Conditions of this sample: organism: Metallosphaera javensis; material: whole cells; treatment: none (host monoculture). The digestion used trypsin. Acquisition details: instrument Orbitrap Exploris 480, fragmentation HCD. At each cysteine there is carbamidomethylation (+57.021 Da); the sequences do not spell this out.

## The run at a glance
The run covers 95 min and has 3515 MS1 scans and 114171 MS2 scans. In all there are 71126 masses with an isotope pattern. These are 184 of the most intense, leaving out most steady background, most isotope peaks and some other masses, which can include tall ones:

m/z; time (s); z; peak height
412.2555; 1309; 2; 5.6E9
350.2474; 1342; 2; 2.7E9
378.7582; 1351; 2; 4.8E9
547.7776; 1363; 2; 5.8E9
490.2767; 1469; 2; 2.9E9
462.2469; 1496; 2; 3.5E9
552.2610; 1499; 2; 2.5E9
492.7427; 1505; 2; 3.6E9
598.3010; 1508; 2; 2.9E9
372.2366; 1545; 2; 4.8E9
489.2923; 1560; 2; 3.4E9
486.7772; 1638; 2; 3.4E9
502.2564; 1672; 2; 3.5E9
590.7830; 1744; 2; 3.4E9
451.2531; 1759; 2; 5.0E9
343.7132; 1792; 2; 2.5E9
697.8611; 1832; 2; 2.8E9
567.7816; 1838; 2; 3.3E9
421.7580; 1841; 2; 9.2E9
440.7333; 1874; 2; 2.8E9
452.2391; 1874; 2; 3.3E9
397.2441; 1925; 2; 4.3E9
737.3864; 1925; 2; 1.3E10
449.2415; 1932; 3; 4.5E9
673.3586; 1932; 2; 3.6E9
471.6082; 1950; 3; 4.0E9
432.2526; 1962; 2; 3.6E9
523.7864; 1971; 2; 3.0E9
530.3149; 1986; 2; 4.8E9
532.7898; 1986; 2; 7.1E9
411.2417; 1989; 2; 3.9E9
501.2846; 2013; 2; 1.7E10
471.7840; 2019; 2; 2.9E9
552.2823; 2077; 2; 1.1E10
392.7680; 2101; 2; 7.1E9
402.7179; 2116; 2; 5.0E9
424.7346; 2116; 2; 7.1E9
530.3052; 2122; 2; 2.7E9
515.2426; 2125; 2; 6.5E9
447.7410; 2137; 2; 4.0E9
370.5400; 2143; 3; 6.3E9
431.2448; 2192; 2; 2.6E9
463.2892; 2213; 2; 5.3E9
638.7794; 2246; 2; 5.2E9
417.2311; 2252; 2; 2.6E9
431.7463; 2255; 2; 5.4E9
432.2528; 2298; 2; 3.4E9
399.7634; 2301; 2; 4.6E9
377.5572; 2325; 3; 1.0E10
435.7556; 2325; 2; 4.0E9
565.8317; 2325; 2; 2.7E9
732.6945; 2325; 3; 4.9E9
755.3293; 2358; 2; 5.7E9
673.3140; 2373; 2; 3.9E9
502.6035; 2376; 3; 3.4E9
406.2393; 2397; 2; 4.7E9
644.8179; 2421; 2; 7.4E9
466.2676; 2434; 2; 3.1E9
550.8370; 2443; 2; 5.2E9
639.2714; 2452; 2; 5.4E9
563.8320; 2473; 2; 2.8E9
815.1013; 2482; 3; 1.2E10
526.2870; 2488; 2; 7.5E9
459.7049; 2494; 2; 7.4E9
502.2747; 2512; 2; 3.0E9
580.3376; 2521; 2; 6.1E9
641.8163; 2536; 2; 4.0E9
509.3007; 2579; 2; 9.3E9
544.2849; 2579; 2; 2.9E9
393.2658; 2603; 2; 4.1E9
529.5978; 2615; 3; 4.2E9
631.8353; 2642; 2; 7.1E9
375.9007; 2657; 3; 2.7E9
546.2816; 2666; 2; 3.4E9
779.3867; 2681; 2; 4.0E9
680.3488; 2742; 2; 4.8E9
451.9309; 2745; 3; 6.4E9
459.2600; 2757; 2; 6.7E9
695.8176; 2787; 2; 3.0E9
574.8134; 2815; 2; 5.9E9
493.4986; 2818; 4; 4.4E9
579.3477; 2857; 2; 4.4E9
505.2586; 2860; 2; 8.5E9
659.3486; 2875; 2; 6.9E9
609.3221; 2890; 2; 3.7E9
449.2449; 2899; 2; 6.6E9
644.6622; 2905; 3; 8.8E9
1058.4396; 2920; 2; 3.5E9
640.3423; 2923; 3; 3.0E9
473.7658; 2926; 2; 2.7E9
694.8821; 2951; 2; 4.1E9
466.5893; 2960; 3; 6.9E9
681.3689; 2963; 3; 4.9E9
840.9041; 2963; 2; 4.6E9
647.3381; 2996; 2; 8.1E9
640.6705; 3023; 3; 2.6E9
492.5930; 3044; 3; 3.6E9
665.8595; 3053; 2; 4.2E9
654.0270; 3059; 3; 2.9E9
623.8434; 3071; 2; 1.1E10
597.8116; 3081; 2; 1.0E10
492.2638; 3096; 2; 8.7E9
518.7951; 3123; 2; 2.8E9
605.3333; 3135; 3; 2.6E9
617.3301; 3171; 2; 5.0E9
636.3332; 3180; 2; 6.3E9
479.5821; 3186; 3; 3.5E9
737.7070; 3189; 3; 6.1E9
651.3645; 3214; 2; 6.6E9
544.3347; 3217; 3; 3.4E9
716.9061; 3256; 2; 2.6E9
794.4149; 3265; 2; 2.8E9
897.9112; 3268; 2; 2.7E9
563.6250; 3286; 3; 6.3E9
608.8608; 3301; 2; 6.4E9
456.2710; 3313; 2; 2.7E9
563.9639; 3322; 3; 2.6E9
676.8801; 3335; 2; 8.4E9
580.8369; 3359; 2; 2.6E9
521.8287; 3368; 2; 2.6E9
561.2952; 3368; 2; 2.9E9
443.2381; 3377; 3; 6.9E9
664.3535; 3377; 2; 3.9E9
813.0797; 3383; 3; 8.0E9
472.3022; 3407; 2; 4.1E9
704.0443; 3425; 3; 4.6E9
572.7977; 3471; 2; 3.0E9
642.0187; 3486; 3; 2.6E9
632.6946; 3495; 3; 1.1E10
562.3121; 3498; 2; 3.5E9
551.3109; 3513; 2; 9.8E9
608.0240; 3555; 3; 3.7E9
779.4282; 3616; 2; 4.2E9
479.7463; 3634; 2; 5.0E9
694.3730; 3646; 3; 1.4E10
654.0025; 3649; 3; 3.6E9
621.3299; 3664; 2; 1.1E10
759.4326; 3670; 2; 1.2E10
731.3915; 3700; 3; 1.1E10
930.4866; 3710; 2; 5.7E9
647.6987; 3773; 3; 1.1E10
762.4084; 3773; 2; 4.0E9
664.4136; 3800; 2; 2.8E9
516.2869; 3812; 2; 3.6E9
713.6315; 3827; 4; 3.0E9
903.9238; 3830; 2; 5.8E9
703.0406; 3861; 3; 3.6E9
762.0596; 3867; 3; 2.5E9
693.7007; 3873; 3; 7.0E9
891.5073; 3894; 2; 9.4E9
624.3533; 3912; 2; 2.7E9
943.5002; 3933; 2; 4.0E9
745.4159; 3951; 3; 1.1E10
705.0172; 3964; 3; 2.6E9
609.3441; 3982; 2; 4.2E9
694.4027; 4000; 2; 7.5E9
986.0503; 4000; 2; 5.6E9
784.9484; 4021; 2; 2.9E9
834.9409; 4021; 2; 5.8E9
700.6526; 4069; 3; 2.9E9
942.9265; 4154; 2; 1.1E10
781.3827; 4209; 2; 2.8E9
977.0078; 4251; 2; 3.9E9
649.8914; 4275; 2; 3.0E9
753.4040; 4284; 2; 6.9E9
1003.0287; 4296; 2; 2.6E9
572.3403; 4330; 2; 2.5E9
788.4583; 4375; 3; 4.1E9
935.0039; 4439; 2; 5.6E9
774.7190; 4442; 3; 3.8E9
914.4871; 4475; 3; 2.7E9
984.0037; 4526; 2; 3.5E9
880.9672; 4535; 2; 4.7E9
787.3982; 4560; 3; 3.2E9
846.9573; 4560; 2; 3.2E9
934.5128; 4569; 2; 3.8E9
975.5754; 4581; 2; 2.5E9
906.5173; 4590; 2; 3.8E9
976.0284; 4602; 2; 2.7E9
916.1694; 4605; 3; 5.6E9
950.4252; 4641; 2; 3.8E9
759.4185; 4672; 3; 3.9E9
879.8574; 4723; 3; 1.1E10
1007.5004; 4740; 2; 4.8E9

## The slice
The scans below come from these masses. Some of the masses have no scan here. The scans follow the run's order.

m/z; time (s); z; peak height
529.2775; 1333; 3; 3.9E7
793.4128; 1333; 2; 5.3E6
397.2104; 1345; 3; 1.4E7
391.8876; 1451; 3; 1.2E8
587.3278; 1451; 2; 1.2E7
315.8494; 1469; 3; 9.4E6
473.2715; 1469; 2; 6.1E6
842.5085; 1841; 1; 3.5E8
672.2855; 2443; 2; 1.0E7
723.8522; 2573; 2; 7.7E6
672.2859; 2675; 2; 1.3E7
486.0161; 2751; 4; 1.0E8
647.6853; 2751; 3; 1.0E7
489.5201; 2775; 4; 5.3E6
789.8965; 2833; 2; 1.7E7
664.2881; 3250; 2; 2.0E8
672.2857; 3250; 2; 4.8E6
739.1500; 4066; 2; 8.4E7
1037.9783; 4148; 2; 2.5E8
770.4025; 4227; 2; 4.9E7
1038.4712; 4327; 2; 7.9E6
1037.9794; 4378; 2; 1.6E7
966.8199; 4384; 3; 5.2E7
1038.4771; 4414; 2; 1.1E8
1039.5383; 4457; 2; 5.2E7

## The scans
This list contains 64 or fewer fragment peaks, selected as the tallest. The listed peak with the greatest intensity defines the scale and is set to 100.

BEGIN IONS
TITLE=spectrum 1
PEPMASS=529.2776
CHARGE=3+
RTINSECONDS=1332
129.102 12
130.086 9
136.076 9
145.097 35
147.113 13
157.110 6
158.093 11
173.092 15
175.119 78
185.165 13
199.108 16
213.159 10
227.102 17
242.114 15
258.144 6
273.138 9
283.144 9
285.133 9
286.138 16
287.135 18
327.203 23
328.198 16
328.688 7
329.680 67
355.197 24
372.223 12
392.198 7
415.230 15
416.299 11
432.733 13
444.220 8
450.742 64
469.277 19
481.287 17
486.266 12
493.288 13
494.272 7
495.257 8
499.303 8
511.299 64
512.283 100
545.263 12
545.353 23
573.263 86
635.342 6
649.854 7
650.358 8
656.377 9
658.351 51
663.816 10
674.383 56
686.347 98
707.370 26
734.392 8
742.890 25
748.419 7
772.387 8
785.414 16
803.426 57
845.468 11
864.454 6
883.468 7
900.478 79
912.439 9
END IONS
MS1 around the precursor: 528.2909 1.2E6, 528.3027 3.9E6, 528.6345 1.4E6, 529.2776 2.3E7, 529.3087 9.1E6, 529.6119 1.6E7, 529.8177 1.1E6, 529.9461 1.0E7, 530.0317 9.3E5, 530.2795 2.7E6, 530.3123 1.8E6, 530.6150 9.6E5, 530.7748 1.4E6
Assignment: TADREIPEEER(+14.02)VK
Match confidence: 60%
Alternative assignments: TADREIPEE(+14.02)ERVK (prob. 10%); TADREIPEEE(+14.02)RVK (prob. 10%)
The doubt is over which residue is modified.
Labelled peaks, taking the likeliest candidate: b(6) = 686.347; b(5) = 573.263; y(7) = 900.478; y(7)^2 = 450.742; y(6) = 803.426; y(5) = 674.383; a(6) = 658.351; a(2) = 145.097; y(11)^2 = 707.370; y(12)^2 = 742.890; b(5)^2 = 287.135; internal PE = 227.102; internal PE-CO = 199.108; y(6)-H2O = 785.414; b(2) = 173.092; y(1) = 147.113; y(1)-H2O = 129.102; y(3) = 416.299; y(1)-NH3 = 130.086; y(5)-H2O = 656.377; b(8) = 912.439; b(4) = 444.220; y(10)^2 isotope = 650.358; y(5)-H2O^2 = 328.688; y(10)^2 = 649.854

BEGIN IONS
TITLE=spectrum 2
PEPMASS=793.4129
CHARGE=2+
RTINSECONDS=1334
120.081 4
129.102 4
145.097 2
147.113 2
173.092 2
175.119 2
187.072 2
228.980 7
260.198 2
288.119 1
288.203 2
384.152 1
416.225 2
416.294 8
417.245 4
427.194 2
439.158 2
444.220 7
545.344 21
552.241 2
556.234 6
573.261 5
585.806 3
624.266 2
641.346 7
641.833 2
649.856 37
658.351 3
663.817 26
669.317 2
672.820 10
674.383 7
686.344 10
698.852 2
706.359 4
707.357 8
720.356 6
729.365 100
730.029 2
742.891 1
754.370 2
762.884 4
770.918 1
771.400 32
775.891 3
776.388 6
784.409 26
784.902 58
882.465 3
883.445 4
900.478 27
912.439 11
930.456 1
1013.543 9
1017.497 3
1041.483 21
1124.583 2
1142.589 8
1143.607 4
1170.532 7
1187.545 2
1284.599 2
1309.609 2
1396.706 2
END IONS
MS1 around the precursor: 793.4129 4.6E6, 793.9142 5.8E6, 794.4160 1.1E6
Assignment: unassigned

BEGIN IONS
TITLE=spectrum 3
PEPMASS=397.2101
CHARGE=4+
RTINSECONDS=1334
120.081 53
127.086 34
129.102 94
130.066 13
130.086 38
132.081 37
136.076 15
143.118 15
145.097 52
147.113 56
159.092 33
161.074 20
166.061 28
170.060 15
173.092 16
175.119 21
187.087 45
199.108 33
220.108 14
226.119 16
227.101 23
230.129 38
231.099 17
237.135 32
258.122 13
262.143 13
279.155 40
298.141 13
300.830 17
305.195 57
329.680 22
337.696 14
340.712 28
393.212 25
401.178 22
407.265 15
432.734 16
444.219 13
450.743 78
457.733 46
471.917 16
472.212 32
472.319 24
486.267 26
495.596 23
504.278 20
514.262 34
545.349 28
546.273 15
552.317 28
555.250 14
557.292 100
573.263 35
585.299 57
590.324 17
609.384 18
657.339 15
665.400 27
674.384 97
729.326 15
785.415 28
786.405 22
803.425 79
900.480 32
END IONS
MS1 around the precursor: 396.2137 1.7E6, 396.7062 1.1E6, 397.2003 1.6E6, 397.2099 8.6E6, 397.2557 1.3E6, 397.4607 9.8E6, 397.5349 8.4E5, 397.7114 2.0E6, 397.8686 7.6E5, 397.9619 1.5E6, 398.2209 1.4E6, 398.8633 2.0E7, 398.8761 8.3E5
Assignment: TADREIPEEE(+14.02)RVK
Match confidence: 45%
Alternative assignments: TADREIPEEER(+14.02)VK (prob. 30%); TADREIPEE(+14.02)ERVK (prob. 10%)
The doubt is over which residue is modified.
Labelled peaks, taking the likeliest candidate: y(5) = 674.384; y(1)-H2O = 129.102; y(6) = 803.425; y(7)^2 = 450.743; y(1) = 147.113; a(2) = 145.097; y(1)-NH3 = 130.086; b(5) = 573.263; internal DREI = 514.262; internal ADRE = 472.212; y(7) = 900.480; y(6)-H2O = 785.415; y(6)-H2O^2 = 393.212; y(12)^3 = 495.596; internal DRE = 401.178; y(6)-NH3 = 786.405; y(7)^3 = 300.830; y(11)^3 = 471.917; b(2) = 173.092; y(5)^2 = 337.696; b(5)-H2O = 555.250; b(4) = 444.219

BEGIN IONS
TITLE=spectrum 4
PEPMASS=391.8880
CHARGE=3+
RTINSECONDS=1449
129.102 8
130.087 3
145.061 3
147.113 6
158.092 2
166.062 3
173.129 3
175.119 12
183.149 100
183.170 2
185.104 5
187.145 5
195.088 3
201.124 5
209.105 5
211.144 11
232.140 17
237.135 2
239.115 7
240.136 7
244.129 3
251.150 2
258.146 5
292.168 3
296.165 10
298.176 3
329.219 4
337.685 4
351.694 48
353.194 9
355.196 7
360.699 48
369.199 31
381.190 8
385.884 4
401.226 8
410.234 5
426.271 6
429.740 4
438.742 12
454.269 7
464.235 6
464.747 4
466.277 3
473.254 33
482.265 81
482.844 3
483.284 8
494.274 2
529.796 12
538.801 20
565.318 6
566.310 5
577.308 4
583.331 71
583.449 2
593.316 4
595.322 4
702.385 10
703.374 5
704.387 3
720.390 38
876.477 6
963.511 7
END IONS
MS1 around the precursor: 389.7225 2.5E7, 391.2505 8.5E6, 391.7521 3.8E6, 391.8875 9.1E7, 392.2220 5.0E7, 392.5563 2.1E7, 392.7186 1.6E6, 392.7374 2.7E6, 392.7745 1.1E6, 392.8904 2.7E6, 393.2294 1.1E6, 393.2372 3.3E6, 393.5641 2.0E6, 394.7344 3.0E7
Assignment: PISGVHTLHGR
Match confidence: 99%
Alternative assignments: none found
Labelled peaks: a(2) = 183.149; y(5) = 583.331; y(6)^2 = 360.699; y(6)-H2O^2 = 351.694; y(6) = 720.390; y(9)-H2O^2 = 473.254; y(3) = 369.199; y(10)^2 = 538.801; y(2) = 232.140; y(10)-H2O^2 = 529.796; y(1) = 175.119; y(8)^2 = 438.742; b(2) = 211.144; y(6)-H2O = 702.385; b(6)^2 = 296.165; y(7)-H2O^2 = 401.226; internal SGVH = 381.190; internal HT = 239.115; internal ISG-H2O = 240.136; b(4) = 355.196; b(5) = 454.269; y(9) = 963.511; y(8) = 876.477; a(5) = 426.271; y(5)-H2O = 565.318; y(5)-NH3 = 566.310; y(7)^2 = 410.234; y(3)^2 = 185.104; internal ISG = 258.146; internal IS = 201.124; b(7)-H2O^2 = 337.685; y(8)-H2O^2 = 429.740; p-H2O^3 = 385.884; b(3) = 298.176; internal IS-CO = 173.129; internal SGV = 244.129; internal SG = 145.061; internal HG = 195.088; y(5)^2 = 292.168; y(1)-NH3 = 158.092; internal LH = 251.150; internal VH = 237.135

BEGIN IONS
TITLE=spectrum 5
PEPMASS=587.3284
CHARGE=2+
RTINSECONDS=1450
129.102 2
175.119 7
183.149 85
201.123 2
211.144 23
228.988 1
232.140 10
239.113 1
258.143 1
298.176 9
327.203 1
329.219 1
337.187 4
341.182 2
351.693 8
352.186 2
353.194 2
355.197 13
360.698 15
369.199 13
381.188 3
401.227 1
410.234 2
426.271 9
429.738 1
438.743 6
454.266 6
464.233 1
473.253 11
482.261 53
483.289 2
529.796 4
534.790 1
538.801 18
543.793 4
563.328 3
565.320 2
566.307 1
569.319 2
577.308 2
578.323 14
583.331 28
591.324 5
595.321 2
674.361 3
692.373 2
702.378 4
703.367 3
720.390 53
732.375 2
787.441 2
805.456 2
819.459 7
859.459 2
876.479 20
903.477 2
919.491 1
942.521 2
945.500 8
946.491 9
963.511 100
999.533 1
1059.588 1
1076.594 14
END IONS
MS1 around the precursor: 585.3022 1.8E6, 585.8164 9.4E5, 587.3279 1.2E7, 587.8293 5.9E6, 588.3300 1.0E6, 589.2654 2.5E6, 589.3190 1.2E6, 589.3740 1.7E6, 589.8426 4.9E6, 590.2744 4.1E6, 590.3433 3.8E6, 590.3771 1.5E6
Same neutral mass as scan 4, in a different charge state and at about the same time. Recurring here: scan 4's y(5), y(6), y(6)^2, y(7)^2, y(8), y(8)^2, y(9) and y(10)^2.
Assignment: PISGVHTLHGR
Match confidence: 99%
Alternative assignments: none found
Labelled peaks: y(9) = 963.511; a(2) = 183.149; y(6) = 720.390; y(9)^2 = 482.261; y(5) = 583.331; b(2) = 211.144; y(8) = 876.479; y(10)^2 = 538.801; y(6)^2 = 360.698; y(10) = 1076.594; p-H2O^2 = 578.323; b(4) = 355.197; y(3) = 369.199; y(9)-H2O^2 = 473.253; y(2) = 232.140; a(5) = 426.271; b(3) = 298.176; y(9)-NH3 = 946.491; y(9)-H2O = 945.500; y(6)-H2O^2 = 351.693; y(7) = 819.459; y(1) = 175.119; y(8)^2 = 438.743; b(5) = 454.266; b(6) = 591.324; y(10)-H2O^2 = 529.796; y(6)-H2O = 702.378; b(4)-H2O = 337.187; y(6)-NH3 = 703.367; a(6) = 563.328; internal SGVH = 381.188; b(7)-H2O = 674.361; internal IS = 201.123; b(7) = 692.373; b(8) = 805.456; y(6)-NH3^2 = 352.186; y(5)-H2O = 565.320; y(7)^2 = 410.234; b(9) = 942.521; b(8)-H2O = 787.441; y(8)-NH3 = 859.459; y(5)-NH3 = 566.307; internal HT = 239.113; y(8)-H2O^2 = 429.738; internal ISG = 258.143; a(4) = 327.203; y(7)-H2O^2 = 401.227; b(10) = 999.533

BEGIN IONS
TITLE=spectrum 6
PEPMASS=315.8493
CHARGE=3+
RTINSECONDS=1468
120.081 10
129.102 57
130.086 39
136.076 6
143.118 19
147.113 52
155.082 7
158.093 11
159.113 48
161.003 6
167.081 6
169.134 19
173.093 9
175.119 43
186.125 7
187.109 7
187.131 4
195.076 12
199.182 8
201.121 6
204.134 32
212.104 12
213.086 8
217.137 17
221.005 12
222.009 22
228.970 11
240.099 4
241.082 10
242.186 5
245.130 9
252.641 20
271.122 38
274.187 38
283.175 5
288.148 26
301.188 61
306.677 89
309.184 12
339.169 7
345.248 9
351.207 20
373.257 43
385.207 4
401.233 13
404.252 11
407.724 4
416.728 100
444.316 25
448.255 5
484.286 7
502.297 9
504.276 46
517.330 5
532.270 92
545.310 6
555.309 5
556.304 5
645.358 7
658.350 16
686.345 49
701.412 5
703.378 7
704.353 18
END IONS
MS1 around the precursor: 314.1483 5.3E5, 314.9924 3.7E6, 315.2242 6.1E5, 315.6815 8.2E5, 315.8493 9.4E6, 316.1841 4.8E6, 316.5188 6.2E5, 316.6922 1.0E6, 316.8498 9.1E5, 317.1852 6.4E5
Assignment: IMRPFPGK
Match confidence: 99%
Alternative assignments: none found
Labelled peaks: y(7)^2 = 416.728; internal MRPF = 532.270; y(3) = 301.188; y(1)-H2O = 129.102; y(1) = 147.113; y(1)-NH3 = 130.086; y(2) = 204.134; y(6)^2 = 351.207; a(2) = 217.137; b(3) = 401.233; imm(F) = 120.081; b(2) = 245.130; b(5) = 645.358; y(2)-NH3 = 187.109; y(2)-H2O = 186.125; y(5) = 545.310; b(3)^2 = 201.121; y(3)-H2O = 283.175; y(4) = 448.255; y(6) = 701.412

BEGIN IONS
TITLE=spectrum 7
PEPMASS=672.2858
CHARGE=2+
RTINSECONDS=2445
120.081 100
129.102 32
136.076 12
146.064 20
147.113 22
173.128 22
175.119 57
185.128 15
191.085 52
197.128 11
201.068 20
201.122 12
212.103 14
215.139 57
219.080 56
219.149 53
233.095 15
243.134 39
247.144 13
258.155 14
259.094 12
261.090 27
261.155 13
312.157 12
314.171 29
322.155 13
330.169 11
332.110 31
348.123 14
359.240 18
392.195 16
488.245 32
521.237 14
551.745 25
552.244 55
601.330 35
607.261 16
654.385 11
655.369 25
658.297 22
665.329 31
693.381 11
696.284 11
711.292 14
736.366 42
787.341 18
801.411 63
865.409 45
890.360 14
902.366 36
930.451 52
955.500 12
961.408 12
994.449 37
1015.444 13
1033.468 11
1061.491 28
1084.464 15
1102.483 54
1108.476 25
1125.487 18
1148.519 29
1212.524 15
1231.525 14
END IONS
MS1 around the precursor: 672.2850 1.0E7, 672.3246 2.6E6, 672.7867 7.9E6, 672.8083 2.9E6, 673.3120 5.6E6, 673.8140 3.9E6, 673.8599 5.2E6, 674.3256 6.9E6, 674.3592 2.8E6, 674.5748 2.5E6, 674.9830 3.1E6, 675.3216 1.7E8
Assignment: MSMEEAITEM(+15.99)R
Match confidence: 99%
Alternative assignments: none found
Labelled peaks: y(7)-CH4SO = 801.411; y(1) = 175.119; b(2) = 219.080; y(4) = 552.244; a(2) = 191.085; y(8)-CH4SO = 930.451; y(7) = 865.409; y(6) = 736.366; y(8) = 994.449; y(5)-CH4SO = 601.330; y(4)-CH4SO = 488.245; b(3)-H2O = 332.110; y(5) = 665.329; y(10)-CH4SO = 1148.519; internal EAI = 314.171; y(9)-CH4SO = 1061.491; b(2)-H2O = 201.068; y(9) = 1125.487; y(10) = 1212.524; y(2)-CH4SO = 258.155; internal SME = 348.123; y(2) = 322.155

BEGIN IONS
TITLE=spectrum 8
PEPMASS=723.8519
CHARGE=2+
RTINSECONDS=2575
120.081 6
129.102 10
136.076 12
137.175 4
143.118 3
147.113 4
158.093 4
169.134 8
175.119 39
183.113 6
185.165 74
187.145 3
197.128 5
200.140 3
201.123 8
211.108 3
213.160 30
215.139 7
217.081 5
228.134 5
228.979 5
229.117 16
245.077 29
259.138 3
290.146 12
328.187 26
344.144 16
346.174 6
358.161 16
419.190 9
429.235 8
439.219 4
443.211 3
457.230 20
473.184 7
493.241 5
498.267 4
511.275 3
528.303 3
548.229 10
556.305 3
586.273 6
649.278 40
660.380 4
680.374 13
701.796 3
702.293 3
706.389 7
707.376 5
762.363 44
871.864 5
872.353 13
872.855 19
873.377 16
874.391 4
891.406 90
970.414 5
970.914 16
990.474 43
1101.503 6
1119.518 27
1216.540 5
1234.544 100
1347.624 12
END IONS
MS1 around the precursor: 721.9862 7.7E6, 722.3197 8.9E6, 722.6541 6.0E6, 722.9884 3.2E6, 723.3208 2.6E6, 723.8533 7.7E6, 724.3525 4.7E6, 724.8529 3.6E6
Assignment: VLDEVEITEEDR
Match confidence: 99%
Alternative assignments: none found
Labelled peaks: y(10) = 1234.544; y(7) = 891.406; a(2) = 185.165; y(6) = 762.363; y(8) = 990.474; y(5) = 649.278; y(1) = 175.119; b(2) = 213.160; internal DE = 245.077; y(9) = 1119.518; b(3) = 328.187; b(4) = 457.230; internal LD = 229.117; internal DEV = 344.144; internal LDE = 358.161; y(2) = 290.146; y(11) = 1347.624; y(4) = 548.229; y(3) = 419.190; internal LD-CO = 201.123; a(4) = 429.235; internal IT = 215.139; y(9)-H2O = 1101.503; internal DE-CO = 217.081; y(10)-H2O = 1216.540; internal IT-H2O = 197.128; y(1)-NH3 = 158.093; b(4)-H2O = 439.219; internal IT-CO = 187.145

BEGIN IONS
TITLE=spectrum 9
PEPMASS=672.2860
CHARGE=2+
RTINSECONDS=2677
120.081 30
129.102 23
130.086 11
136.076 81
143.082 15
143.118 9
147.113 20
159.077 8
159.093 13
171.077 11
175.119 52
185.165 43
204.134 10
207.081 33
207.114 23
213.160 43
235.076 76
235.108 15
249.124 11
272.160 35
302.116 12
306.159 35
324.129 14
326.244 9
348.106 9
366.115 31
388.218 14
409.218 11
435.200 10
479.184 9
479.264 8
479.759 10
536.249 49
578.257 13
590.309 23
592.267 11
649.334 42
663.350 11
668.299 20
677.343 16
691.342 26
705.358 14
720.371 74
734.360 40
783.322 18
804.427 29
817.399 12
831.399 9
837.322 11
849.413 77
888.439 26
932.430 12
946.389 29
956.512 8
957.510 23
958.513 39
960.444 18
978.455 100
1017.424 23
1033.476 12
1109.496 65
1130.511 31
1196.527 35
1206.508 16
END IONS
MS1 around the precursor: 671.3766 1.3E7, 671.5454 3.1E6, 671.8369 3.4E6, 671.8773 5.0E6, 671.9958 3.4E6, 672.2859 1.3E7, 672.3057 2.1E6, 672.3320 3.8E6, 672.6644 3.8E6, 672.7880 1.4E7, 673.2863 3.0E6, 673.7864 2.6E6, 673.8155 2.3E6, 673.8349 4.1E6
Assignment: M(+15.99)SMEEAITEMR
Match confidence: 99%
Alternative assignments: none found
Labelled peaks: y(8) = 978.455; y(7) = 849.413; b(2) = 235.076; y(6) = 720.371; y(9) = 1109.496; y(1) = 175.119; y(4) = 536.249; y(5) = 649.334; y(2) = 306.159; y(10) = 1196.527; a(2) = 207.081; b(3) = 366.115; y(8)-H2O = 960.444; b(3)-CH4SO = 302.116; b(2)-CH4SO = 171.077; y(3) = 435.200; b(3)-H2O = 348.106; y(7)-H2O = 831.399
Likely also present: IVLAYDGSDYAR, charge 2, m/z 671.84; its peaks: b(2) = 213.160; b(3) = 326.244; y(3) = 409.218; y(6) = 668.299; y(7) = 783.322; y(8) = 946.389; y(9) = 1017.424; y(10) = 1130.511

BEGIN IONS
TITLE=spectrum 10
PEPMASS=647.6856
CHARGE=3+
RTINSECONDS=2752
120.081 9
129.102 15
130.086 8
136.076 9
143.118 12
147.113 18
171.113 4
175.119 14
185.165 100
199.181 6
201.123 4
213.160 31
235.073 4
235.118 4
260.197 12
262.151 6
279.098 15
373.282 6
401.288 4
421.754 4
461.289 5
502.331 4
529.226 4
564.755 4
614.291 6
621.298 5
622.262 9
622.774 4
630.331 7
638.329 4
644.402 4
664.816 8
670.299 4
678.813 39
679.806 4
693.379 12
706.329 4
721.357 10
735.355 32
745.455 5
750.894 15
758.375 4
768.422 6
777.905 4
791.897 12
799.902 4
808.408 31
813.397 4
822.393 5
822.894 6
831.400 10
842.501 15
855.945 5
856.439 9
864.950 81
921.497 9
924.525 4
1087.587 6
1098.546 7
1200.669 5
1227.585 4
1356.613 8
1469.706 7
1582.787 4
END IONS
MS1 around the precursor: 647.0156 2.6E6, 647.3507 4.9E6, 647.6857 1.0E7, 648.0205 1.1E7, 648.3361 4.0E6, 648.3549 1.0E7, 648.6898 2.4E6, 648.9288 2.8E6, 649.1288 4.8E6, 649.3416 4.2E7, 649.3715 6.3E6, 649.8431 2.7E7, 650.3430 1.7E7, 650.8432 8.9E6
Assignment: VILDDNALYRHEELLK
Match confidence: 99%
Alternative assignments: none found
Labelled peaks: a(2) = 185.165; y(14)^2 = 864.950; b(2) = 213.160; y(13)^2 = 808.408; y(1) = 147.113; y(1)-H2O = 129.102; y(12)^2 = 750.894; y(11)^2 = 693.379; y(2) = 260.197; imm(Y) = 136.076; y(15)^2 = 921.497; y(14)-NH3^2 = 856.439; y(1)-NH3 = 130.086; y(6) = 768.422; y(8) = 1087.587; y(3) = 373.282; y(9) = 1200.669; y(14)-H2O^2 = 855.945; y(7) = 924.525; y(13)-NH3^2 = 799.902

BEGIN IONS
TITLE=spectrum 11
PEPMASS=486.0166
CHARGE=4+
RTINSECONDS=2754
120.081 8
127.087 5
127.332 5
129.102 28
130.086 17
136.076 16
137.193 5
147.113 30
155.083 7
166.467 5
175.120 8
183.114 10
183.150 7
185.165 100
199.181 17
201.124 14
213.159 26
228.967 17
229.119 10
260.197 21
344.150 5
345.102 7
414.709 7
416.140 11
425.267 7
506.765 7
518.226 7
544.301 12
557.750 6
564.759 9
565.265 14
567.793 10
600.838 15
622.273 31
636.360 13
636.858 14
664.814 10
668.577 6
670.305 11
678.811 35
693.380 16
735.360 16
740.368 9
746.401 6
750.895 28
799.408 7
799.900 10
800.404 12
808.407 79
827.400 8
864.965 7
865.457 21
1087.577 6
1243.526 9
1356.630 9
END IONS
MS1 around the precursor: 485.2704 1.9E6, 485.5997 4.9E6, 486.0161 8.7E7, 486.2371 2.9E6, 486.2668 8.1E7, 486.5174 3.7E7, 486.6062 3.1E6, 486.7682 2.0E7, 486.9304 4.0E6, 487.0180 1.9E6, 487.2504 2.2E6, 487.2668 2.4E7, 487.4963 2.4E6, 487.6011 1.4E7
Same neutral mass as scan 10, at another charge and at about the same time. Recurring here: that scan's b(2), y(1), y(2), y(11)^2, y(12)^2 and y(13)^2.
Assignment: VILDDNALYRHEELLK
Match confidence: 99%
Alternative assignments: none found
Labelled peaks: a(2) = 185.165; y(13)^2 = 808.407; y(1) = 147.113; y(1)-H2O = 129.102; y(12)^2 = 750.895; b(2) = 213.159; y(2) = 260.197; y(1)-NH3 = 130.086; imm(Y) = 136.076; y(11)^2 = 693.380; y(9)^2 = 600.838; internal LD-CO = 201.124; y(10)^2 isotope = 636.858; y(10)^2 = 636.360; y(13)-NH3^2 isotope = 800.404; y(8)^2 = 544.301; internal DDNA = 416.140; internal LD = 229.119; y(13)-NH3^2 = 799.900; y(13)-H2O^2 = 799.408; internal DDN = 345.102

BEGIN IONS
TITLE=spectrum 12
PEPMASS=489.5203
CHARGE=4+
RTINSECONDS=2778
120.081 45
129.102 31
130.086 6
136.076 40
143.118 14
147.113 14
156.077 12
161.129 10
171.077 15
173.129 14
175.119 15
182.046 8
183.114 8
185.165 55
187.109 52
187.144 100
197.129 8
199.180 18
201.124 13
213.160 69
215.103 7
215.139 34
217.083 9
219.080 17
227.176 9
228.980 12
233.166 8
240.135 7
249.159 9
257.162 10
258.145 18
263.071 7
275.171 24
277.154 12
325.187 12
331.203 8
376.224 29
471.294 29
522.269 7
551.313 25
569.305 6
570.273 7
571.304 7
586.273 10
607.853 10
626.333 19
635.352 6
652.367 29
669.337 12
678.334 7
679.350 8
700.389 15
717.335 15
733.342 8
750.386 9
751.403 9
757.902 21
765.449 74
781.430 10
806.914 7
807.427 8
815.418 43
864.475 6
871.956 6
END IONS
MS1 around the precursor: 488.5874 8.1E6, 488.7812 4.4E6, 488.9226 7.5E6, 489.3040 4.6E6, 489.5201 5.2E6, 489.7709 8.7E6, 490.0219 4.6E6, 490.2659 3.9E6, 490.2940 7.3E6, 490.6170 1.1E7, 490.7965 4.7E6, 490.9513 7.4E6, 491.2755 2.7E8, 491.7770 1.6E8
Assignment: VILDDNALYRHEE(+14.02)LLK
Match confidence: 30%
Alternative assignments: VILDDNALYRHE(+14.02)ELLK (prob. 30%); VILDDNALYR(+14.02)HEELLK (prob. 25%)
The doubt is over which residue is modified.
Labelled peaks, taking the likeliest candidate: y(3)^2 = 187.144; b(2) = 213.160; a(2) = 185.165; y(13)^2 = 815.418; imm(Y) = 136.076; y(1)-H2O = 129.102; y(12)^2 = 757.902; y(11)^2 = 700.389; y(1) = 147.113; y(9)^2 = 607.853; internal YRHE = 586.273; y(14)^2 = 871.956; y(1)-NH3 = 130.086

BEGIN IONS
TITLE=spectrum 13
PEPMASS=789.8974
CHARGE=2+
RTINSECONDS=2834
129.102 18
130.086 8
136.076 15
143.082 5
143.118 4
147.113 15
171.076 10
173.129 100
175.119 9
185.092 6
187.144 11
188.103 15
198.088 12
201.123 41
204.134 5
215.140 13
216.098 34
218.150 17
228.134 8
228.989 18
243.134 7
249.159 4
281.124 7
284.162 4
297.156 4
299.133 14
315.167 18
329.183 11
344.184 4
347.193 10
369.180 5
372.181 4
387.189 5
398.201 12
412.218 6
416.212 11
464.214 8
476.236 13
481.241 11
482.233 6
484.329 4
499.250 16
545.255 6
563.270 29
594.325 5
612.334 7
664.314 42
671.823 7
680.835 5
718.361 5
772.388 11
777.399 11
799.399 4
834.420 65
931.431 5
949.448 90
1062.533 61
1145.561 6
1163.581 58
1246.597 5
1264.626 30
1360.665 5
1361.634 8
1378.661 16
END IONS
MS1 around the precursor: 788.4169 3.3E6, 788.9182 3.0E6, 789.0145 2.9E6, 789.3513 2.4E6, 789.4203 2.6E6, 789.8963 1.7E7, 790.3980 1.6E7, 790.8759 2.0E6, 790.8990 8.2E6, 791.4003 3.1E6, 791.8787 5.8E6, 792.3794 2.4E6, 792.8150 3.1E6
Assignment: SLNTTLN(+0.98)GLTSEEAK
Match confidence: 99%
Alternative assignments: none found
Labelled peaks: a(2) = 173.129; y(9) = 949.448; y(8) = 834.420; y(10) = 1062.533; y(11) = 1163.581; y(6) = 664.314; b(2) = 201.123; internal NT = 216.098; y(12) = 1264.626; y(5) = 563.270; b(3) = 315.167; y(1)-H2O = 129.102; y(2) = 218.150; b(5)-H2O = 499.250; y(13) = 1378.661; y(1) = 147.113; internal NT-CO = 188.103; internal TL = 215.140; y(4) = 476.236; internal NT-H2O = 198.088; b(4)-H2O = 398.201; b(4) = 416.212; y(3)-H2O = 329.183; internal TL-CO = 187.144; y(7) = 777.399; y(3) = 347.193; y(1)-NH3 = 130.086; internal LN = 228.134; b(13) = 1361.634; b(6)-H2O = 612.334; y(5)-H2O = 545.255; y(11)-H2O = 1145.561; y(13)-H2O^2 = 680.835; y(13)-H2O = 1360.665; internal TLN(+0.98)G = 387.189; y(9)-H2O = 931.431; b(3)-H2O = 297.156

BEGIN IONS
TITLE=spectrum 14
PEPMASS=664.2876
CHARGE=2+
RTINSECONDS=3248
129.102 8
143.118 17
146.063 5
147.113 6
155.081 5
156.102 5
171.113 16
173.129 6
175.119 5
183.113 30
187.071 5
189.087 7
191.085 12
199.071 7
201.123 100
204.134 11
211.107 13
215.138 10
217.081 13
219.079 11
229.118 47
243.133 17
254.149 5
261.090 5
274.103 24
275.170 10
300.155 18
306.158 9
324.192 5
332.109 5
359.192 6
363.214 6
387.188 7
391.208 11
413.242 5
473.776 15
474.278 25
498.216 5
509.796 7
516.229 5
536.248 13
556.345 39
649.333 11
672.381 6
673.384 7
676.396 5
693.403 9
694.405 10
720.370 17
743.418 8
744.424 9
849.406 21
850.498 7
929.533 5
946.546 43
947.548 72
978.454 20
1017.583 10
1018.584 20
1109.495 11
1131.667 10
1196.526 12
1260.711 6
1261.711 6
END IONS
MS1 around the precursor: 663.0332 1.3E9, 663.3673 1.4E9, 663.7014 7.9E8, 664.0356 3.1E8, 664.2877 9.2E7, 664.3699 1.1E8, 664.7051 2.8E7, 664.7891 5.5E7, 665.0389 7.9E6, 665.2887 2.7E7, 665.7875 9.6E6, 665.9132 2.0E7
Against scan 7, this peptide measures about 16.00 Da lighter. Recurring here: scan 7's b(2) and y(1). Moved by the same mass: that scan's y(2) to 306.158, y(4) to 536.248, y(5) to 649.333, y(6) to 720.370, y(7) to 849.406.
Assignment: MSMEEAITEMR
Match confidence: 99%
Alternative assignments: none found
Labelled peaks: y(7) = 849.406; y(8) = 978.454; y(6) = 720.370; y(4) = 536.248; y(10) = 1196.526; a(2) = 191.085; y(9) = 1109.495; y(5) = 649.333; b(2) = 219.079; y(2) = 306.158; y(1) = 175.119; b(3)-H2O = 332.109
Likely also present: EVISEGLELAPGVHPALAGK, charge 3, m/z 663.03; its peaks: y(1) = 147.113; y(2) = 204.134; b(2) = 229.118; y(3) = 275.170; y(6) = 556.345; y(7) = 693.403; y(10) = 946.546; y(11) = 1017.583

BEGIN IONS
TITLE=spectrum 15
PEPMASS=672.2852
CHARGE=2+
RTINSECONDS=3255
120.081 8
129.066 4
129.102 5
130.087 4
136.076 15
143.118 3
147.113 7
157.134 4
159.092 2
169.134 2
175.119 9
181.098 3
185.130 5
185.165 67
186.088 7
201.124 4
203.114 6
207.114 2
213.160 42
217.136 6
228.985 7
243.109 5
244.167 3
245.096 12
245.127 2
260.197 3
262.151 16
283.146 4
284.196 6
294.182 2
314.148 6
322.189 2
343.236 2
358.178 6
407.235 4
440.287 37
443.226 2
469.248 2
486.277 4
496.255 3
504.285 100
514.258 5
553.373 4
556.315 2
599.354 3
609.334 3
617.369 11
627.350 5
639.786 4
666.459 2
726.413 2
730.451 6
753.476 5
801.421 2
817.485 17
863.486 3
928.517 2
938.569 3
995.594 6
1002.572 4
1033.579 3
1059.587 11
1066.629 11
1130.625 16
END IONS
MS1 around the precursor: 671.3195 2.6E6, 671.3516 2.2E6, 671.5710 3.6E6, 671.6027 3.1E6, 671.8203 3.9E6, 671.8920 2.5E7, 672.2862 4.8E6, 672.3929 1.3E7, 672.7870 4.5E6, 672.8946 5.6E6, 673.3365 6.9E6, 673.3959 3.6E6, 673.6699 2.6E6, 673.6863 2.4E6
Assignment: MSMEEAITEM(+15.99)R
Match confidence: 25%
Alternative assignments: MSM(+15.99)EEAITEMR (prob. 25%); M(+15.99)SMEEAITEMR (prob. 10%)
The doubt is over which residue is modified.
Labelled peaks, taking the likeliest candidate: y(1) = 175.119
Likely also present: VLAGGQSLIPM(+15.99)LK, charge 2, m/z 671.89; its peaks: y(1) = 147.113; b(2) = 213.160; y(2) = 260.197; b(3) = 284.196; y(3) = 407.235; y(4) = 504.285; y(5) = 617.369; b(8) = 726.413; y(6) = 730.451; y(7) = 817.485; y(9) = 1002.572; y(10) = 1059.587; y(11) = 1130.625

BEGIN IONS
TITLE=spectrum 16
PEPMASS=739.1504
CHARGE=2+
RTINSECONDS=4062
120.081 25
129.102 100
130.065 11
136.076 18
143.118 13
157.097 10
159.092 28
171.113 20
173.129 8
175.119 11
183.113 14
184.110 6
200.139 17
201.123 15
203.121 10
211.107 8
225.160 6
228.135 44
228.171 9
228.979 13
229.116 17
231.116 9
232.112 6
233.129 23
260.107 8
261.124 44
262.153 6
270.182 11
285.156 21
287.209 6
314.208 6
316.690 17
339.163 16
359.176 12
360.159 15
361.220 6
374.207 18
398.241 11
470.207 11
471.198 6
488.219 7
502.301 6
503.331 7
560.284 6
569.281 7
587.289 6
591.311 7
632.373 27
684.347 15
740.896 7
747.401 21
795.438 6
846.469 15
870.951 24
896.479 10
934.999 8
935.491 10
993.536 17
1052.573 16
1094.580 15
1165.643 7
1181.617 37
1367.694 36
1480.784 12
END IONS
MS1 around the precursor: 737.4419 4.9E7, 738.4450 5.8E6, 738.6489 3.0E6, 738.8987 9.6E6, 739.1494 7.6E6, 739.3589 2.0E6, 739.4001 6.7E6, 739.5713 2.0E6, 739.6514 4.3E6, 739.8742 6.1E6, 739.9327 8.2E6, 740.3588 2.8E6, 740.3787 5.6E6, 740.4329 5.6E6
Assignment: no reliable match

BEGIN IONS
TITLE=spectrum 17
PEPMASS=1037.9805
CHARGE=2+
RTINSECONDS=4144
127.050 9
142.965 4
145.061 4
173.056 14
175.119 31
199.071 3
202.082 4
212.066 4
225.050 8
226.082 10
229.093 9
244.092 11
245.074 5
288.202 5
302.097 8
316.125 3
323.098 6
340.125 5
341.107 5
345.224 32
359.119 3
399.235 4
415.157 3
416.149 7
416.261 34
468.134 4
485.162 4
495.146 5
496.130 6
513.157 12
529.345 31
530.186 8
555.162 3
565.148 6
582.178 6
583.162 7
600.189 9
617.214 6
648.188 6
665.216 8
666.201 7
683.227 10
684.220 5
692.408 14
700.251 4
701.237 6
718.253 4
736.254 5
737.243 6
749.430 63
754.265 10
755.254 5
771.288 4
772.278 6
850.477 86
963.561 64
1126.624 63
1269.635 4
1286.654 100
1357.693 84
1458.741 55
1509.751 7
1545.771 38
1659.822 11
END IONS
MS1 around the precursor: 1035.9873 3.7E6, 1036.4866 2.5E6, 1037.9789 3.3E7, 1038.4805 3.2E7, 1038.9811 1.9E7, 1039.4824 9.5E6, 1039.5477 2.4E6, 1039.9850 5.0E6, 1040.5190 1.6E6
Assignment: GDENNSTACYLTGYLAGLR
Match confidence: 99%
Alternative assignments: none found
Labelled peaks: y(11) = 1286.654; y(8) = 850.477; y(12) = 1357.693; y(9) = 963.561; y(10) = 1126.624; y(7) = 749.430; y(13) = 1458.741; y(14) = 1545.771; y(4) = 416.261; y(3) = 345.224; y(1) = 175.119; y(5) = 529.345; b(2) = 173.056; y(6) = 692.408; b(5)-NH3 = 513.157; y(15) = 1659.822; internal EN = 244.092; internal EN-H2O = 226.082; internal NN = 229.093; b(6)-NH3 = 600.189; b(3) = 302.097; b(5) = 530.186; b(6) = 617.214; b(8)-NH3 = 772.278; b(7)-NH3 = 701.237; internal DEN-H2O = 341.107; y(2) = 288.202; internal DE = 245.074; a(2) = 145.061; y(11)-NH3 = 1269.635; internal NS = 202.082; b(8)-H2O = 771.288; b(7)-H2O = 700.251; y(4)-NH3 = 399.235; internal NNS = 316.125; internal DEN = 359.119

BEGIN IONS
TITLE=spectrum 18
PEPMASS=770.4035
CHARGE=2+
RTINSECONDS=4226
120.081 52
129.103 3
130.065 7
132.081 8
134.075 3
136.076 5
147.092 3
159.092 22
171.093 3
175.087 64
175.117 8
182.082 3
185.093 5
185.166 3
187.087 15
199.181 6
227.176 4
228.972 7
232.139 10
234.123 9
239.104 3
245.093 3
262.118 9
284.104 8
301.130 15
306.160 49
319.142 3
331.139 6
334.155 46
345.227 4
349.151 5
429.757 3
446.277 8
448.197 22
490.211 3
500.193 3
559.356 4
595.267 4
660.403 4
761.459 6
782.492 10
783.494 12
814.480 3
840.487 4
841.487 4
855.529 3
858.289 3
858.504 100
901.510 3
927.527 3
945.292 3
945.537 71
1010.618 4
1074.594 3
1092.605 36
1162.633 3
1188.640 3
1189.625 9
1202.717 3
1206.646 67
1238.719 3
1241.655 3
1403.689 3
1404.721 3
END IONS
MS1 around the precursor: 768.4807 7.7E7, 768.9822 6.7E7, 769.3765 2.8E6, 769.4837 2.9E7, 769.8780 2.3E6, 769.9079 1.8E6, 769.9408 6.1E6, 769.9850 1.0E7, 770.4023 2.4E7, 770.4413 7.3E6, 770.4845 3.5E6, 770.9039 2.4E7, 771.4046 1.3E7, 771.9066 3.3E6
Assignment: not identified

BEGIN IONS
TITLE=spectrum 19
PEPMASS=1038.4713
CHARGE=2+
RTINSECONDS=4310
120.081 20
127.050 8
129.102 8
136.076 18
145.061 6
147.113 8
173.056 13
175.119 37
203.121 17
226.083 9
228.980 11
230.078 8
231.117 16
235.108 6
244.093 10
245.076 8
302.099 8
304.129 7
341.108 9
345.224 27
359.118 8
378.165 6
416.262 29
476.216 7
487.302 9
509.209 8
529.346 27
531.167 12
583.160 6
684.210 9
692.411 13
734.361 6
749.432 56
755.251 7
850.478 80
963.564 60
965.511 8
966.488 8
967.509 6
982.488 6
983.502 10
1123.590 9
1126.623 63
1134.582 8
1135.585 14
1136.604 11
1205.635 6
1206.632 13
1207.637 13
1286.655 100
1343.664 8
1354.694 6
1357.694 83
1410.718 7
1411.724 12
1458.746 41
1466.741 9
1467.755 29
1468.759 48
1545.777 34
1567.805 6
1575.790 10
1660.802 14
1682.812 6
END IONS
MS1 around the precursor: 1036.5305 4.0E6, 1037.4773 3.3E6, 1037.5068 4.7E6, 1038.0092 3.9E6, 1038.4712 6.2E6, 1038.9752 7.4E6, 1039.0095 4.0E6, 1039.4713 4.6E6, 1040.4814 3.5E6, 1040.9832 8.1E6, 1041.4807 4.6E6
Compared with scan 17, the neutral mass is about 0.98 Da heavier. The peaks in common include scan 17's y(7), y(8), y(9), y(10), y(11), y(12), y(13) and y(14). Shifted by that mass: that scan's b(5) to 531.167, y(15) to 1660.802.
Assignment: GDENN(+0.98)STACYLTGYLAGLR
Match confidence: 95%
Alternative assignments: GDEN(+0.98)NSTACYLTGYLAGLR (prob. 5%)
The doubt is over which residue is modified.
Labelled peaks, taking the likeliest candidate: y(11) = 1286.655; y(12) = 1357.694; y(8) = 850.478; y(10) = 1126.623; y(9) = 963.564; y(7) = 749.432; y(13) = 1458.746; y(1) = 175.119; y(14) = 1545.777; y(4) = 416.262; y(5) = 529.346; y(3) = 345.224; imm(Y) = 136.076; y(15) = 1660.802; b(2) = 173.056; y(6) = 692.411; b(5) = 531.167; internal EN = 244.093; internal DEN-H2O = 341.108; internal EN-H2O = 226.083; internal DEN = 359.118; internal NN(+0.98) = 230.078; internal DE = 245.076; b(3) = 302.099; a(2) = 145.061

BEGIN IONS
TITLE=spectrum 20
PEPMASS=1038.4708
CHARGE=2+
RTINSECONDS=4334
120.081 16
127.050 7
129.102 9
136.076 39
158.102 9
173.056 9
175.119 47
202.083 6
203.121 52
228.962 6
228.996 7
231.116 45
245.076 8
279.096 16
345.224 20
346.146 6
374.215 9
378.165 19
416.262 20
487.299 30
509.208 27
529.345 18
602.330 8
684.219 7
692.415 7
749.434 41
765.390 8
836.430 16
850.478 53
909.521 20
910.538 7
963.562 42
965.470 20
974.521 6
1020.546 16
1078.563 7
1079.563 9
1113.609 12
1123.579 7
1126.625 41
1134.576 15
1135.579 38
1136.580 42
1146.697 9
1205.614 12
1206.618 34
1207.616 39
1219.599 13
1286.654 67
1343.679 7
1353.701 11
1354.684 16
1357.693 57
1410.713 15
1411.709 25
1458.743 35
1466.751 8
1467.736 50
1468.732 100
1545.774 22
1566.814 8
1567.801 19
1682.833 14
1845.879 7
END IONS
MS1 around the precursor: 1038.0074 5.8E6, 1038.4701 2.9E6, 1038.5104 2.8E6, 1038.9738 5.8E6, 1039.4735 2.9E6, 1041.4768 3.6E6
Same precursor as scan 19 and at about the same time. A modification may sit on another residue here, which would move the fragments between the two sites. The peaks in common include that scan's y(7), y(8), y(9), y(10), y(11), y(12), y(13) and y(14).
Assignment: GDEN(+0.98)NSTACYLTGYLAGLR
Match confidence: 50%
Alternative assignments: GDENN(+0.98)STACYLTGYLAGLR (prob. 45%)
The doubt is over which residue is modified.
Labelled peaks, taking the likeliest candidate: y(11) = 1286.654; y(12) = 1357.693; y(8) = 850.478; y(1) = 175.119; y(9) = 963.562; y(10) = 1126.625; y(7) = 749.434; imm(Y) = 136.076; y(13) = 1458.743; y(14) = 1545.774; y(4) = 416.262; y(3) = 345.224; y(5) = 529.345; b(2) = 173.056; y(6) = 692.415

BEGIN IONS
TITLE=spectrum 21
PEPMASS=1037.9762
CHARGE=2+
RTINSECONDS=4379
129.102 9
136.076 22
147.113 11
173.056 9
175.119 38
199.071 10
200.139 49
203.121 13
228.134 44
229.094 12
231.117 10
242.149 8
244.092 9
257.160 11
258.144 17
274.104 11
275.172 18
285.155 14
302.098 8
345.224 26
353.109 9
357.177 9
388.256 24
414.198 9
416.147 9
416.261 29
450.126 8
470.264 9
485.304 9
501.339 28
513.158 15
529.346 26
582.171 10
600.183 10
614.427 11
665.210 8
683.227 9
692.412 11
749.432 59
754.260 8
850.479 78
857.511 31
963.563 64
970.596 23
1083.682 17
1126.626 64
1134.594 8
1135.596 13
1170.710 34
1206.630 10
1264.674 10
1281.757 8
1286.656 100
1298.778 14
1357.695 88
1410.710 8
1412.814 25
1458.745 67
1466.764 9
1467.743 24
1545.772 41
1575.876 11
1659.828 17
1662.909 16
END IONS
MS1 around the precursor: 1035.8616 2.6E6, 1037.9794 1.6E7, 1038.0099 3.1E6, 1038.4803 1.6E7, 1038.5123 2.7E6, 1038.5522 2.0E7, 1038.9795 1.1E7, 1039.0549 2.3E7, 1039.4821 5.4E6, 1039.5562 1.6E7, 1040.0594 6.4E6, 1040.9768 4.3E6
The same precursor as scan 17, but 4 min later. Shared peaks include that scan's y(8), y(9), y(10), y(11), y(12), y(13), y(14) and y(15).
Assignment: GDENNSTACYLTGYLAGLR
Match confidence: 99%
Alternative assignments: none found
Labelled peaks: y(11) = 1286.656; y(12) = 1357.695; y(8) = 850.479; y(13) = 1458.745; y(10) = 1126.626; y(9) = 963.563; y(7) = 749.432; y(14) = 1545.772; y(1) = 175.119; y(4) = 416.261; y(3) = 345.224; y(5) = 529.346; imm(Y) = 136.076; y(15) = 1659.828; b(5)-NH3 = 513.158; internal NN = 229.094; y(6) = 692.412; a(3) = 274.104; b(2) = 173.056; internal EN = 244.092; internal LAG = 242.149; b(3) = 302.098

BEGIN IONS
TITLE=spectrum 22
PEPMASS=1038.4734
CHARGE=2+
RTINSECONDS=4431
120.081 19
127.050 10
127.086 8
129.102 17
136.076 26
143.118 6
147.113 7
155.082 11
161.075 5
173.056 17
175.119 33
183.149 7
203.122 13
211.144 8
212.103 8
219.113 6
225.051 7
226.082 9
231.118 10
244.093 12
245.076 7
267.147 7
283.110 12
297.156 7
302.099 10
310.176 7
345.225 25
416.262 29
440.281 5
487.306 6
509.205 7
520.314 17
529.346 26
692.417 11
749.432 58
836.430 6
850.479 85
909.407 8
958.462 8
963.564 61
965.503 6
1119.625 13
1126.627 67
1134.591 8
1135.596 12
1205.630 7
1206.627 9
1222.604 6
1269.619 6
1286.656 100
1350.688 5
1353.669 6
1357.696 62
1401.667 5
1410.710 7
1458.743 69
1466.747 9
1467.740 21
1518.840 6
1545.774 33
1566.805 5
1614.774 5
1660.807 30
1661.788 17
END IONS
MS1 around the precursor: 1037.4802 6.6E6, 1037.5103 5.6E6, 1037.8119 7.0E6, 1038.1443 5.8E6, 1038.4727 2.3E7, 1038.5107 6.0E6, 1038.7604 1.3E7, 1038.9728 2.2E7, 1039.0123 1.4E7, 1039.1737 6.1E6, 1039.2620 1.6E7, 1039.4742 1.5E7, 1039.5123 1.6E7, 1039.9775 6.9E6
The same precursor as scan 19, but 2 min later. Shared peaks include scan 19's y(8), y(9), y(10), y(11), y(12), y(13), y(14) and y(15).
Assignment: GDENN(+0.98)STACYLTGYLAGLR
Match confidence: 90%
Alternative assignments: GDEN(+0.98)NSTACYLTGYLAGLR (prob. 10%)
The doubt is over which residue is modified.
Labelled peaks, taking the likeliest candidate: y(11) = 1286.656; y(8) = 850.479; y(13) = 1458.743; y(10) = 1126.627; y(12) = 1357.696; y(9) = 963.564; y(7) = 749.432; y(1) = 175.119; y(14) = 1545.774; y(15) = 1660.807; y(4) = 416.262; y(5) = 529.346; imm(Y) = 136.076; y(3) = 345.225; b(2) = 173.056; internal EN = 244.093; y(6) = 692.417; b(3) = 302.099; internal EN-H2O = 226.082; internal DE = 245.076

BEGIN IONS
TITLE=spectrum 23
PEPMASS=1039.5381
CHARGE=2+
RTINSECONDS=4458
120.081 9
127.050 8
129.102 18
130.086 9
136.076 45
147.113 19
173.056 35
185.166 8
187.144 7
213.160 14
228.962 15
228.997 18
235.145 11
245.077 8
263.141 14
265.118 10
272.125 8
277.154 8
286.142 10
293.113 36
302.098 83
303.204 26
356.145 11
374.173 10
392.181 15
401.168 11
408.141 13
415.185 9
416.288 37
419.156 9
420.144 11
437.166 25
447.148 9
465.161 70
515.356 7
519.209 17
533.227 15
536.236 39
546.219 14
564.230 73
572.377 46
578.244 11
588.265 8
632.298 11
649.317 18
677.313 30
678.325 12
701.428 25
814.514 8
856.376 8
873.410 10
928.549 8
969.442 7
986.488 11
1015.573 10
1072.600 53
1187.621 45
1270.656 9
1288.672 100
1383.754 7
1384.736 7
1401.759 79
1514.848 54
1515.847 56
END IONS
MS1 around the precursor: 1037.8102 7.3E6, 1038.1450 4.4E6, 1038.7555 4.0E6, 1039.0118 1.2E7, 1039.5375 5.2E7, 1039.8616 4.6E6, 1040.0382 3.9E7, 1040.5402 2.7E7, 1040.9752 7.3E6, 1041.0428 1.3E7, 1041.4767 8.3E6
Assignment: GDEYVIITDGSNLEGVLGVK
Match confidence: 99%
Alternative assignments: none found
Labelled peaks: y(13) = 1288.672; b(3) = 302.098; y(14) = 1401.759; b(5) = 564.230; b(4) = 465.161; y(15) isotope = 1515.847; y(15) = 1514.848; y(11) = 1072.600; y(6) = 572.377; imm(Y) = 136.076; y(12) = 1187.621; a(5) = 536.236; y(4) = 416.288; internal EY = 293.113; b(2) = 173.056; b(6) = 677.313; y(3) = 303.204; a(4) = 437.166; y(7) = 701.428; y(1) = 147.113; y(1)-H2O = 129.102; a(6) = 649.317; internal EYV = 392.181; internal YV = 263.141; b(5)-H2O = 546.219; internal VI = 213.160; internal DEY = 408.141; internal YV-CO = 235.145; internal EYV-H2O = 374.173; y(10) = 1015.573; internal EY-CO = 265.118; internal EGV = 286.142; y(1)-NH3 = 130.086; y(13)-H2O = 1270.656; b(4)-H2O = 447.148; internal DE = 245.077; internal VI-CO = 185.166; y(8) = 814.514; y(9) = 928.549; y(14)-H2O = 1383.754; y(14)-NH3 = 1384.736; y(5) = 515.356

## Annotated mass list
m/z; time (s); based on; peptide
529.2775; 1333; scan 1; TADREIPEEER(+14.02)VK (uncertain)
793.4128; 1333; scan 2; no label
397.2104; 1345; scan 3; TADREIPEEE(+14.02)RVK (site uncertain)
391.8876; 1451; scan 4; PISGVHTLHGR
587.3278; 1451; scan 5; PISGVHTLHGR
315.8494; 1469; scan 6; IMRPFPGK
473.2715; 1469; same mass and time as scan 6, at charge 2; IMRPFPGK
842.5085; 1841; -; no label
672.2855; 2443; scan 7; MSMEEAITEM(+15.99)R
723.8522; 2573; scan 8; VLDEVEITEEDR
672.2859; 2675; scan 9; M(+15.99)SMEEAITEMR
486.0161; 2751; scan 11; VILDDNALYRHEELLK
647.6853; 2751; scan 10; VILDDNALYRHEELLK
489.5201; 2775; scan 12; VILDDNALYRHEE(+14.02)LLK (site uncertain)
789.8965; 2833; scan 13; SLNTTLN(+0.98)GLTSEEAK
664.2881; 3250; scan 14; MSMEEAITEMR
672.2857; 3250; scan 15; MSMEEAITEM(+15.99)R (only a guess)
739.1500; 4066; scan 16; no label
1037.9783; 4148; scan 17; GDENNSTACYLTGYLAGLR
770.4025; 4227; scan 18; no label
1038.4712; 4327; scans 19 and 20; GDENN(+0.98)STACYLTGYLAGLR (site uncertain)
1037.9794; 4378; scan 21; GDENNSTACYLTGYLAGLR
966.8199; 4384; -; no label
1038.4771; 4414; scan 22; GDENN(+0.98)STACYLTGYLAGLR (site uncertain)
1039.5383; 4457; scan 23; GDEYVIITDGSNLEGVLGVK